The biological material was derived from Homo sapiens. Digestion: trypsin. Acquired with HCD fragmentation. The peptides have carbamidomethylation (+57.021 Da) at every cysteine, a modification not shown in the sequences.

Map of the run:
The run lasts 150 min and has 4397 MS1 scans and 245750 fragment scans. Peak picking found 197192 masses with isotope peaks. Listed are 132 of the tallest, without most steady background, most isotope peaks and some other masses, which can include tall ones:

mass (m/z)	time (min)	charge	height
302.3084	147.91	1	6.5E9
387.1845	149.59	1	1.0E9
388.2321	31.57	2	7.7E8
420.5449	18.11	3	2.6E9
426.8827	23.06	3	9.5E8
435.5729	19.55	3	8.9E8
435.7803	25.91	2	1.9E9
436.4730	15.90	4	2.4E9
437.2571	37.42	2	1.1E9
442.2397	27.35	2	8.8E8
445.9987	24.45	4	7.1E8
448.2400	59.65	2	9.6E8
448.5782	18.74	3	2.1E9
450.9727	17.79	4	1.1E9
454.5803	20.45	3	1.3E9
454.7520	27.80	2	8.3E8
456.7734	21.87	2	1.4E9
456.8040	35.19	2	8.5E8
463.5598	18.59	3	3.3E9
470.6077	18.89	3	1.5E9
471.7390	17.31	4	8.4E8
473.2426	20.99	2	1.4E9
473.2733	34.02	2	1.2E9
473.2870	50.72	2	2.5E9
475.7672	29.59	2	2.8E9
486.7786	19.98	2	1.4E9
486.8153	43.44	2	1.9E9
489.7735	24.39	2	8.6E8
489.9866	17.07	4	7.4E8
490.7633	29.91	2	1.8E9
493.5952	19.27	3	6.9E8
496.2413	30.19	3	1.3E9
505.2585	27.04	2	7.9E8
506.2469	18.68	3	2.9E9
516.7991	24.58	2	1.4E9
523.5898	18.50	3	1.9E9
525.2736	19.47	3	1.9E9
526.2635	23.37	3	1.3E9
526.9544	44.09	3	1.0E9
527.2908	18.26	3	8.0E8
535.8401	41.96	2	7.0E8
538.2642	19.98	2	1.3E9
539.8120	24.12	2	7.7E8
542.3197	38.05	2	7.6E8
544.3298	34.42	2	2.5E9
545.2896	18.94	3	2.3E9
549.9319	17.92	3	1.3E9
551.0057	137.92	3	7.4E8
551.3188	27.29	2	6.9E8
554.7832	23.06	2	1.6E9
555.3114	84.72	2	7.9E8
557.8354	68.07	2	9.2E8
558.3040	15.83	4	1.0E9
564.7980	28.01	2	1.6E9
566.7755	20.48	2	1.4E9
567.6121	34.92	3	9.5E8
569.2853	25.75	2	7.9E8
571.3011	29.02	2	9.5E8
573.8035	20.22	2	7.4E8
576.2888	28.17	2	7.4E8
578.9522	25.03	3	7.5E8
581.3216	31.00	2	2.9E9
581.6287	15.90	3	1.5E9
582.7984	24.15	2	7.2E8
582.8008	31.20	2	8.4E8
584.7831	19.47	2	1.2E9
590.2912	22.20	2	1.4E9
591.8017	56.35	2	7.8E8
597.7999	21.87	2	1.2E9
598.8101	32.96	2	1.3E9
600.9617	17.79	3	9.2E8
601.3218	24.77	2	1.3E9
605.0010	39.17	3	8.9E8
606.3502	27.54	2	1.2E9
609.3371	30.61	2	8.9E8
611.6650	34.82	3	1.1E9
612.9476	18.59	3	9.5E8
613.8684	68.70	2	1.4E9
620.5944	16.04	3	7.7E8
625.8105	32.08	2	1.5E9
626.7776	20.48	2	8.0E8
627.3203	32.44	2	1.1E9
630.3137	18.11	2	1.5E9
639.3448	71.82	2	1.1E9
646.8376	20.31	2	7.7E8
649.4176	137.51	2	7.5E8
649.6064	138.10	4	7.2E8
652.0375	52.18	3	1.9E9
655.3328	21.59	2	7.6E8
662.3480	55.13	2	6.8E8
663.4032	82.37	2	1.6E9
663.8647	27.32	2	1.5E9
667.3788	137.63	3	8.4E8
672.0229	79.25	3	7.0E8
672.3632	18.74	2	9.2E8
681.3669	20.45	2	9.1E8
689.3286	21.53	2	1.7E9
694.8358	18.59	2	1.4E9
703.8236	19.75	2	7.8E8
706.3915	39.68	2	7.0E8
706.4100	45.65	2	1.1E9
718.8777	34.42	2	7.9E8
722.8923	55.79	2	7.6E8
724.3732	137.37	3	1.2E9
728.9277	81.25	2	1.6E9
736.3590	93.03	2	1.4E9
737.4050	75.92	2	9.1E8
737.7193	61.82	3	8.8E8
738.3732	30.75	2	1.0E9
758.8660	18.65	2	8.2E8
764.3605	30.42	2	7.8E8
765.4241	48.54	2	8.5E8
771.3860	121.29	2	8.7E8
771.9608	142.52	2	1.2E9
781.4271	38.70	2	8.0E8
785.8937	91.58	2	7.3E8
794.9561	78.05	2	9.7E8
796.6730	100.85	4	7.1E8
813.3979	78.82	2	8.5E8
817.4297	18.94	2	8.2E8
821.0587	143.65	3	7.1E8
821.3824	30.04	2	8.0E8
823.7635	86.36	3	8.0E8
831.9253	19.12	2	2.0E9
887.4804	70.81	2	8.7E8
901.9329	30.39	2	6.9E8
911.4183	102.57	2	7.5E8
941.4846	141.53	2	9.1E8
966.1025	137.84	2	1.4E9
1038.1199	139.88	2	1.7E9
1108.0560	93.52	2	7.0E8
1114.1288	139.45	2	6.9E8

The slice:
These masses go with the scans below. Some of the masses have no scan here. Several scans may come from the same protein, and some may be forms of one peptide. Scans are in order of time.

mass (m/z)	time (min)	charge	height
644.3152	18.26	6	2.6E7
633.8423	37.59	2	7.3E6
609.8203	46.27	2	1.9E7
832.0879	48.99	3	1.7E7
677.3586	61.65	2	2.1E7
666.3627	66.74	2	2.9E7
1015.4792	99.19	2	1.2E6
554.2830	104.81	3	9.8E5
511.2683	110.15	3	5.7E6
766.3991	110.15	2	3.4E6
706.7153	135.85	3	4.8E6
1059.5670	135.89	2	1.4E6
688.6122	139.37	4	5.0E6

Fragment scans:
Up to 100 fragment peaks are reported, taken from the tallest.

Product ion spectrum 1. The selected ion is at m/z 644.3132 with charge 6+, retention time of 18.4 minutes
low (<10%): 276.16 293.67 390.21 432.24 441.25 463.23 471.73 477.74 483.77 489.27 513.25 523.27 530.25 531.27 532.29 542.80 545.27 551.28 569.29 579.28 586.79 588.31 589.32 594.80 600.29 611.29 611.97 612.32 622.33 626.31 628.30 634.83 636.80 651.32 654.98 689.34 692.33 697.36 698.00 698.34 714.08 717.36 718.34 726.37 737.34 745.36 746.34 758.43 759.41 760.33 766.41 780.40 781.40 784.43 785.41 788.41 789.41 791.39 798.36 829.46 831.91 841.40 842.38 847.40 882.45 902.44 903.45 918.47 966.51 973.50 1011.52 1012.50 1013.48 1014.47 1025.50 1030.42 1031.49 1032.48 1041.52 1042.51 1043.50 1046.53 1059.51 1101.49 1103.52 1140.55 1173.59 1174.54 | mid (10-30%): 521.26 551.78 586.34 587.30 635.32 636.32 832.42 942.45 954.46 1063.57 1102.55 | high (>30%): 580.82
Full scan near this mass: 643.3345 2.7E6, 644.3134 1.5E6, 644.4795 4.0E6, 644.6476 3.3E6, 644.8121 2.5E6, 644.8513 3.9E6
Peptide call: NRPGLSYHYAHSHLAEEEGEDKEDSQPPTPVSQR
Reliability: very likely
Peak assignments:
* 293.67 = y5++
* 390.21 = y3
* 432.24 = y8-H2O++
* 441.25 = y8++
* 463.23 = b8++
* 489.27 = y4
* 545.27 = b14+++
* 586.34 = y5
* 611.97 = b16+++
* 654.98 = b17+++
* 692.33 = b12++
* 698.00 = b18+++
* 698.34 = b18+++ isotope
* 726.37 = y13-NH3++
* 766.41 = y7-H2O
* 784.43 = y7
* 788.41 = b7
* 798.36 = b21+++
* 1014.47 = y18++

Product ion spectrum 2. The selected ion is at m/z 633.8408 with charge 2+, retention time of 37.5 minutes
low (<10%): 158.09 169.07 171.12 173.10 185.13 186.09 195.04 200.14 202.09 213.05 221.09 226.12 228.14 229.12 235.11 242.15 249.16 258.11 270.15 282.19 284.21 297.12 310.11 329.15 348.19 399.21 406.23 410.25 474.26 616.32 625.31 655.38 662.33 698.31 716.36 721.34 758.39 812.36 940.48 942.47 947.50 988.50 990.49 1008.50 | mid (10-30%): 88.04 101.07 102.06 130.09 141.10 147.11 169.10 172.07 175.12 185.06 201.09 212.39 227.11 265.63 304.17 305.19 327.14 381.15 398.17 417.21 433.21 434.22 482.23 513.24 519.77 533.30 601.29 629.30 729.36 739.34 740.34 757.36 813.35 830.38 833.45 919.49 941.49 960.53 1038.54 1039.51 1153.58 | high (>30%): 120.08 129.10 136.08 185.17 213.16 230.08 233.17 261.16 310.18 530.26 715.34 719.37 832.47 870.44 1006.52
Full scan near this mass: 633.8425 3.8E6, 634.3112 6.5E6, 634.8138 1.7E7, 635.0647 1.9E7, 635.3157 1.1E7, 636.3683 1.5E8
Peptide call: LFSSIGEVESAK
Reliability: near certain
Peak assignments:
* 102.06 = Imm-E
* 120.08 = Imm-F
* 129.10 = y1-H2O
* 130.09 = y1-NH3
* 147.11 = y1
* 233.17 = a2
* 261.16 = b2
* 305.19 = y3
* 348.19 = b3
* 417.21 = b4-H2O
* 434.22 = y4
* 533.30 = y5
* 625.31 = precursor-NH3++
* 662.33 = y6
* 716.36 = b7-H2O
* 719.37 = y7
* 833.45 = b8
* 919.49 = y9
* 988.50 = y10-H2O
* 1006.52 = y10
* 1153.58 = y11

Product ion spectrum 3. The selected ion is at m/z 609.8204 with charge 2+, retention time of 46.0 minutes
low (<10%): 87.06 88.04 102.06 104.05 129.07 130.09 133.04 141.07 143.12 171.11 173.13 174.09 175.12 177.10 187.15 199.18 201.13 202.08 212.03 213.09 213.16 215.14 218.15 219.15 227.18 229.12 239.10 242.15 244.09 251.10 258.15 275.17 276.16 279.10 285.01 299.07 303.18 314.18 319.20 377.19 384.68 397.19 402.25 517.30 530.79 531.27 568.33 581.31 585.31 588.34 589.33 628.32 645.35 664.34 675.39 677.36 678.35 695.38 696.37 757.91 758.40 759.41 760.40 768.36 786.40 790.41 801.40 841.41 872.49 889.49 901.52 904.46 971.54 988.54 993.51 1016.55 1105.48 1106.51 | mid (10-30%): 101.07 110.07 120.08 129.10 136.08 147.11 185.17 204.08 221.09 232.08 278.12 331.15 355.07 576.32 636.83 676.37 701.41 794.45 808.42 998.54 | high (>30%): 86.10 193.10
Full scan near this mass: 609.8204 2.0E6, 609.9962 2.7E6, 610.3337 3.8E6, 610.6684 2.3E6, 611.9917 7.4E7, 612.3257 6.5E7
Peptide call: GYGFVNYVTAK
Reliability: very likely
Peak assignments:
* 87.06 = Imm-N
* 120.08 = Imm-F
* 129.10 = y1-H2O
* 130.09 = y1-NH3
* 136.08 = Imm-Y
* 147.11 = y1
* 193.10 = a2
* 201.13 = y2-NH3
* 218.15 = y2
* 221.09 = b2
* 278.12 = b3
* 319.20 = y3
* 377.19 = internal VNY
* 581.31 = y10++
* 678.35 = y6-NH3
* 695.38 = y6
* 794.45 = y7
* 998.54 = y9

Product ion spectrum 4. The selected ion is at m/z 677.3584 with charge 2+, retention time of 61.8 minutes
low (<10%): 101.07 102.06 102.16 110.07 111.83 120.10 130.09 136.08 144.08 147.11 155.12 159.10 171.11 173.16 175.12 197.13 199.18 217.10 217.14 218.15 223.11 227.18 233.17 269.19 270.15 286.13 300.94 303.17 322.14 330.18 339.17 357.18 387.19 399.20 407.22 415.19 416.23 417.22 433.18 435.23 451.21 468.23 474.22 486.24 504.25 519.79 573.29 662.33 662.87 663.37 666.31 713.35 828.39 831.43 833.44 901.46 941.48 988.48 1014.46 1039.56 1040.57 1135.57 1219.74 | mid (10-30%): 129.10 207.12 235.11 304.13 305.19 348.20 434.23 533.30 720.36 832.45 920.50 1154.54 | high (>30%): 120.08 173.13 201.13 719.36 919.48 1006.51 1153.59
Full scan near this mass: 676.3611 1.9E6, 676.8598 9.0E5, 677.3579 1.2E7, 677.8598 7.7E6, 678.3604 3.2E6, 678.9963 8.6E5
Against scan 2, this peptide measures about 87.04 Da heavier. Shared peaks include that scan's y3, y4, y5, y6, y7, y9, y10 and y11. Moved by the same mass: scan 2's b2 to 348.20 (b3 here), b3 to 435.23 (b4 here).
Peptide call: SLFSSIGEVESAK
Reliability: near certain
Peak assignments:
* 102.06 = Imm-E
* 120.08 = Imm-F
* 129.10 = y1-H2O
* 130.09 = y1-NH3
* 147.11 = y1
* 171.11 = internal IG
* 173.13 = a2
* 201.13 = b2
* 207.12 = internal FS-CO
* 218.15 = y2
* 235.11 = internal FS
* 305.19 = y3
* 330.18 = b3-H2O
* 348.20 = b3
* 416.23 = y4-H2O
* 417.22 = b4-H2O
* 434.23 = y4
* 435.23 = b4
* 504.25 = b5-H2O
* 533.30 = y5
* 662.33 = y6
* 719.36 = y7
* 832.45 = y8
* 901.46 = y9-H2O
* 919.48 = y9
* 1006.51 = y10
* 1135.57 = y11-H2O
* 1153.59 = y11

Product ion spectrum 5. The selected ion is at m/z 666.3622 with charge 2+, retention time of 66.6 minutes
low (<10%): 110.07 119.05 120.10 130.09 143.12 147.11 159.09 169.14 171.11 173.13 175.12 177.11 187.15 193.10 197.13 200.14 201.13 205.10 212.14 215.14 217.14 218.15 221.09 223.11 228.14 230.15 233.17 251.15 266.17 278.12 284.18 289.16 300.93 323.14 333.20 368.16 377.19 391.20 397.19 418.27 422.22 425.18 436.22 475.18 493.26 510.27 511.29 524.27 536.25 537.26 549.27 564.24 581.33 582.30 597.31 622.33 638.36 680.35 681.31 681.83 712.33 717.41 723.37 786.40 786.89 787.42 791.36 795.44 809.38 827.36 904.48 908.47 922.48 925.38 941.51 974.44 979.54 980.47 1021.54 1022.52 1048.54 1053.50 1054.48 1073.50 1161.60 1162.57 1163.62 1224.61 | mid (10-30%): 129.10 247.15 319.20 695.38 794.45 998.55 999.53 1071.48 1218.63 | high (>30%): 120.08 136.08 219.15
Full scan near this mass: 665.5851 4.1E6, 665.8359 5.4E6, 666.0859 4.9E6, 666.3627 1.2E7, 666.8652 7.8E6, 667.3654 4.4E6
Against scan 3, the neutral mass is about 113.08 Da heavier. The peaks in common include scan 3's y1, y2, y3, y6, y7 and y9. Moved by the same mass: that scan's b3 to 391.20 (b4 here).
Peptide call: LGYGFVNYVTAK
Reliability: near certain
Peak assignments:
* 120.08 = Imm-F
* 129.10 = y1-H2O
* 130.09 = y1-NH3
* 136.08 = Imm-Y
* 143.12 = a2
* 147.11 = y1
* 171.11 = b2
* 177.11 = internal GF-CO
* 193.10 = internal GY-CO
* 200.14 = y2-H2O
* 201.13 = y2-NH3
* 205.10 = internal GF
* 218.15 = y2
* 219.15 = internal FV-CO
* 221.09 = internal GY
* 247.15 = internal FV
* 278.12 = internal NY
* 319.20 = y3
* 368.16 = internal YGF
* 377.19 = internal VNY
* 391.20 = b4
* 418.27 = y4
* 425.18 = internal GYGF
* 581.33 = y5
* 695.38 = y6
* 794.45 = y7
* 941.51 = y8
* 998.55 = y9
* 1161.60 = y10
* 1218.63 = y11

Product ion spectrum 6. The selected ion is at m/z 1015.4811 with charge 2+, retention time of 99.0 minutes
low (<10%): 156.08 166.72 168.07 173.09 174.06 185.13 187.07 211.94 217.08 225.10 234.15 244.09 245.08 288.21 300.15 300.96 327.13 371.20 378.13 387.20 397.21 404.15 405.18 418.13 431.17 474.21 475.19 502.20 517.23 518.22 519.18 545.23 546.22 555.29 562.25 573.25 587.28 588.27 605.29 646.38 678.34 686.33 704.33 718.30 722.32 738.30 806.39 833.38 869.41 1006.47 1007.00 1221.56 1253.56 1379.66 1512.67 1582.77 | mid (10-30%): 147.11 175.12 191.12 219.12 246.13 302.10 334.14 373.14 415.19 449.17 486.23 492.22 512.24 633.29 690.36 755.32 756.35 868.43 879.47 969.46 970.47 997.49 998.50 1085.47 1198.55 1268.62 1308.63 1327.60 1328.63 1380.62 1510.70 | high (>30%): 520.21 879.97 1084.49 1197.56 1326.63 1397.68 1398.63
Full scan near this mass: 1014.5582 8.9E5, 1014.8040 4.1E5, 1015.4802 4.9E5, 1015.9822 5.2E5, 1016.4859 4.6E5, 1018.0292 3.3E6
Peptide call: AFDDAIAELDTLNEDSYK
Reliability: near certain
Peak assignments:
* 147.11 = y1
* 191.12 = a2
* 219.12 = b2
* 302.10 = internal DDA
* 334.14 = b3
* 378.13 = internal FDD
* 397.21 = y3
* 431.17 = b4-H2O
* 449.17 = b4
* 492.22 = a5
* 502.20 = b5-H2O
* 512.24 = y4
* 520.21 = b5
* 633.29 = b6
* 686.33 = b7-H2O
* 704.33 = b7
* 738.30 = y6-NH3
* 755.32 = y6
* 833.38 = b8
* 969.46 = y8
* 1006.47 = precursor-H2O++
* 1084.49 = y9
* 1197.56 = y10
* 1308.63 = y11-H2O
* 1326.63 = y11
* 1379.66 = y12-H2O
* 1380.62 = y12-NH3
* 1397.68 = y12

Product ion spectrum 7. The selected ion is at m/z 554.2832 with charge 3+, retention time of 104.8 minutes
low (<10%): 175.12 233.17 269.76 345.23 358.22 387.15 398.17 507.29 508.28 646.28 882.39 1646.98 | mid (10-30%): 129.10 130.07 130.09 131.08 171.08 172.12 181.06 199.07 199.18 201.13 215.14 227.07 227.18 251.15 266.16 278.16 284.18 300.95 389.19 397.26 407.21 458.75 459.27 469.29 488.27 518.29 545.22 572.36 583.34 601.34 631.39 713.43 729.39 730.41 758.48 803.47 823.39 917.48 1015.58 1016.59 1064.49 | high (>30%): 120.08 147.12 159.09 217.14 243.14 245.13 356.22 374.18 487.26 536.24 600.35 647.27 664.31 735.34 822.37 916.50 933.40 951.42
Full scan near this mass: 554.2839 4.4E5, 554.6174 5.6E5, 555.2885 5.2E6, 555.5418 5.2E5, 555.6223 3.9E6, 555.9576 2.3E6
Peptide call: EDNTSVVWFWLHK
Reliability: near certain
Peak assignments:
* 120.08 = Imm-F
* 129.10 = y1-H2O
* 130.09 = y1-NH3
* 147.12 = y1
* 159.09 = Imm-W
* 227.07 = b2-H2O
* 266.16 = y2-H2O
* 284.18 = y2
* 397.26 = y3
* 458.75 = y6++
* 508.28 = y7++
* 583.34 = y4
* 601.34 = y9++
* 646.28 = b6
* 730.41 = y5
* 916.50 = y6

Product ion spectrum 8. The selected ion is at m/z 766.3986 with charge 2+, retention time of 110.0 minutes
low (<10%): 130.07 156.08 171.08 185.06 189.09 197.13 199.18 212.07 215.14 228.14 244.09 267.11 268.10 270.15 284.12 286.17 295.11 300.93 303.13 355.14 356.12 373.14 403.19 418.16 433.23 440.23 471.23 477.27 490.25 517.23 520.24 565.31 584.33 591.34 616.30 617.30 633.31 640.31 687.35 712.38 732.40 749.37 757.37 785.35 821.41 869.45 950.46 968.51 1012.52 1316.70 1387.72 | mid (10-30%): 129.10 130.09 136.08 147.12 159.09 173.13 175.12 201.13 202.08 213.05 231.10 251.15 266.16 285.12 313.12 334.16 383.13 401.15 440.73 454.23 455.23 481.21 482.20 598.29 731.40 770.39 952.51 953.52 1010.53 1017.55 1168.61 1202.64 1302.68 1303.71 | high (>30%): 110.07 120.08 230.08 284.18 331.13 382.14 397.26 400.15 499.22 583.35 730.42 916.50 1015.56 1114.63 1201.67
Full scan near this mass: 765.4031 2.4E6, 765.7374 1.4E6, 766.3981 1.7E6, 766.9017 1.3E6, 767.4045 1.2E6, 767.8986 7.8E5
Relative to scan 7, this peptide measures about 129.05 Da lighter. The peaks in common include that scan's y1, y2, y3, y4, y5 and y6. Moved by the same mass: scan 7's b6 to 517.23 (b5 here).
Peptide call: DNTSVVWFWLHK
Reliability: near certain
Peak assignments:
* 110.07 = Imm-H
* 120.08 = Imm-F
* 129.10 = y1-H2O
* 130.09 = y1-NH3
* 147.12 = y1
* 159.09 = Imm-W
* 171.08 = internal TS-H2O
* 189.09 = internal TS
* 202.08 = a2
* 212.07 = b2-H2O
* 213.05 = b2-NH3
* 230.08 = b2
* 251.15 = internal LH
* 266.16 = y2-H2O
* 284.18 = y2
* 303.13 = a3
* 313.12 = b3-H2O
* 331.13 = b3
* 334.16 = internal WF
* 397.26 = y3
* 400.15 = b4-H2O
* 418.16 = b4
* 433.23 = internal VWF
* 499.22 = b5-H2O
* 517.23 = b5
* 520.24 = internal WFW
* 583.35 = y4
* 598.29 = b6-H2O
* 616.30 = b6
* 730.42 = y5
* 785.35 = b7-NH3
* 916.50 = y6
* 1015.56 = y7
* 1114.63 = y8
* 1201.67 = y9

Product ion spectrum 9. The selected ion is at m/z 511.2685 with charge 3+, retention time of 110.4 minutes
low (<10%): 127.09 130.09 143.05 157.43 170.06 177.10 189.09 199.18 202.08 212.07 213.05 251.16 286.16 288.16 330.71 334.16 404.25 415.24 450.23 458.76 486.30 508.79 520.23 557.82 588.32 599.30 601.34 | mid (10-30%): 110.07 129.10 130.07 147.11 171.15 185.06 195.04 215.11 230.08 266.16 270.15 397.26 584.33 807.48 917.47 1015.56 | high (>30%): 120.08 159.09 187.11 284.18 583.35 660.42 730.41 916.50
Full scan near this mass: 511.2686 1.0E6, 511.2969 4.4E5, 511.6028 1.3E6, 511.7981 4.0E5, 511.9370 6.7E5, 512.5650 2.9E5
The same neutral mass as scan 8, in a different charge state and at about the same time. The peaks in common include scan 8's b2, y1, y2, y3, y4, y5, y6 and y7.
Peptide call: DNTSVVWFWLHK
Reliability: near certain
Peak assignments:
* 110.07 = Imm-H
* 120.08 = Imm-F
* 129.10 = y1-H2O
* 130.09 = y1-NH3
* 147.11 = y1
* 159.09 = Imm-W
* 189.09 = internal TS
* 202.08 = a2
* 212.07 = b2-H2O
* 213.05 = b2-NH3
* 230.08 = b2
* 266.16 = y2-H2O
* 284.18 = y2
* 334.16 = internal WF
* 397.26 = y3
* 450.23 = y6-NH3++
* 458.76 = y6++
* 557.82 = y8++
* 583.35 = y4
* 601.34 = y9++
* 730.41 = y5
* 916.50 = y6
* 1015.56 = y7

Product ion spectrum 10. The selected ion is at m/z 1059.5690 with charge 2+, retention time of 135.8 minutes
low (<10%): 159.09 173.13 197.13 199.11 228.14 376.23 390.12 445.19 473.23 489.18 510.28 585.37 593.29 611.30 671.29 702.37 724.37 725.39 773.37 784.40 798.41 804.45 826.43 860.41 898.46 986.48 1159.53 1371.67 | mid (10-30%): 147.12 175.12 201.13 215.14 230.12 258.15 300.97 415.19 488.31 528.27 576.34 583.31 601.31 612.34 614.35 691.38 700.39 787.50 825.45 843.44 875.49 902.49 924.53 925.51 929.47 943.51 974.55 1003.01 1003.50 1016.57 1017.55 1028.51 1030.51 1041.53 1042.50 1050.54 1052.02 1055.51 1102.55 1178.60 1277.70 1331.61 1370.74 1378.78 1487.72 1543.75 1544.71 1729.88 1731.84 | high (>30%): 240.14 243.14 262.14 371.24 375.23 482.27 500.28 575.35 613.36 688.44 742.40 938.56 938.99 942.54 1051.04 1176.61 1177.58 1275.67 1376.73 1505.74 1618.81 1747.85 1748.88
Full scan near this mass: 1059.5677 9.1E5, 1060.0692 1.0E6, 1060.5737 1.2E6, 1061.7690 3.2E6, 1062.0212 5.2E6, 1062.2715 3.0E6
Peptide call: IEKELETVCNDVLSLLDK
Reliability: near certain
Peak assignments:
* 147.12 = y1
* 173.13 = internal TV-CO
* 201.13 = internal TV
* 215.14 = a2
* 240.14 = internal EK-H2O
* 243.14 = b2
* 258.15 = internal EK
* 262.14 = y2
* 371.24 = b3
* 375.23 = y3
* 482.27 = b4-H2O
* 488.31 = y4
* 489.18 = internal VCND
* 500.28 = b4
* 575.35 = y5
* 585.37 = a5
* 613.36 = b5
* 688.44 = y6
* 725.39 = b6-NH3
* 742.40 = b6
* 787.50 = y7
* 825.45 = b7-H2O
* 826.43 = b7-NH3
* 843.44 = b7
* 924.53 = b8-H2O
* 925.51 = b8-NH3
* 942.54 = b8
* 1003.01 = y17++
* 1016.57 = y9
* 1050.54 = precursor-H2O++
* 1051.04 = precursor-NH3++
* 1102.55 = b9
* 1176.61 = y10
* 1275.67 = y11
* 1331.61 = b11
* 1376.73 = y12
* 1487.72 = y13-H2O
* 1505.74 = y13
* 1543.75 = b13
* 1618.81 = y14
* 1729.88 = y15-H2O
* 1747.85 = y15

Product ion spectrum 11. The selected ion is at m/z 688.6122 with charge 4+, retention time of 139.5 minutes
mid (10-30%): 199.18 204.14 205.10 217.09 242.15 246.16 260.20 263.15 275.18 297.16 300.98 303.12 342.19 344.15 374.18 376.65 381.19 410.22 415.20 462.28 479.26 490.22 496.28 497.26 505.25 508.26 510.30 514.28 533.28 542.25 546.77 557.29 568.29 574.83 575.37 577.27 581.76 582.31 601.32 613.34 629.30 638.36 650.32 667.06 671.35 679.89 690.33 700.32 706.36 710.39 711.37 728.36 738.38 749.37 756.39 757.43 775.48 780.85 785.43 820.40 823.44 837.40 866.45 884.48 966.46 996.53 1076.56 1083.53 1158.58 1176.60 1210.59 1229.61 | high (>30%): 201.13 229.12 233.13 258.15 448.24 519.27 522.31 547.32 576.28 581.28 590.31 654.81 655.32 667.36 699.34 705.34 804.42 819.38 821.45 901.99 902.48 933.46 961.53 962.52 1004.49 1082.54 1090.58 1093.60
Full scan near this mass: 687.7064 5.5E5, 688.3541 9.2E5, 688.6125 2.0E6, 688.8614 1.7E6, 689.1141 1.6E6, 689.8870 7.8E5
Peptide call: HHYPGCINLSFAYVEGESLLMALK picked at isotope +2
Reliability: likely
Other candidates: VSPETVDSVIMGNVLQSSSDAIYLAR, long shot
Another sequence also explains some of the peaks.
Peak assignments (top candidate):
* 260.20 = y2
* 376.65 = b6++
* 462.28 = y4
* 490.22 = b8++
* 546.77 = b9++
* 575.37 = y5
* 581.28 = b10-H2O++
* 581.76 = b10-NH3++
* 654.81 = b11-H2O++
* 690.33 = b12-H2O++
* 699.34 = b12++
* 775.48 = y7
* 780.85 = b13++
* 961.53 = y9
* 1090.58 = y10
* 1229.61 = y22-NH3++

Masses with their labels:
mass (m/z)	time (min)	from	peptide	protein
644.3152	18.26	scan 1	NRPGLSYHYAHSHLAEEEGEDKEDSQPPTPVSQR	DPF2
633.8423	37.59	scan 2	LFSSIGEVESAK	ELAVL1
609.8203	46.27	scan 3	GYGFVNYVTAK	ELAVL1
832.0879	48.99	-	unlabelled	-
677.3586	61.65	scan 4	SLFSSIGEVESAK	ELAVL1
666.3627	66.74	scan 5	LGYGFVNYVTAK	ELAVL1
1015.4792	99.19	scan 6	AFDDAIAELDTLNEDSYK	YWHAH (or a close relative)
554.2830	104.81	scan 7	EDNTSVVWFWLHK	COX5B
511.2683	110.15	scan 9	DNTSVVWFWLHK	COX5B
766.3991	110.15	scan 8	DNTSVVWFWLHK	COX5B
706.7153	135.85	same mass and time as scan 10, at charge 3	IEKELETVCNDVLSLLDK	YWHAH
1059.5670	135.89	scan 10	IEKELETVCNDVLSLLDK	YWHAH
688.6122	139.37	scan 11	HHYPGCINLSFAYVEGESLLMALK picked at isotope +2 (uncertain)	NFS1, if the peptide is right

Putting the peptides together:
- Scans 2, 3, 4 and 5: 4 peptides of ELAV-like protein 1 (ELAVL1, Q15717). These scans cover residues 38-50 and 61-72 of its 326 residues.
- Scans 6 and 10: 2 peptides of 14-3-3 protein eta (YWHAH, Q04917). These scans cover residues 89-106 and 200-217 of its 246 residues. 1 of the peptides could also come from a close relative.
- Scans 7, 8 and 9: 2 peptides of Cytochrome c oxidase subunit 5B, mitochondrial (COX5B, P10606). These scans cover residues 95-107 of its 129 residues.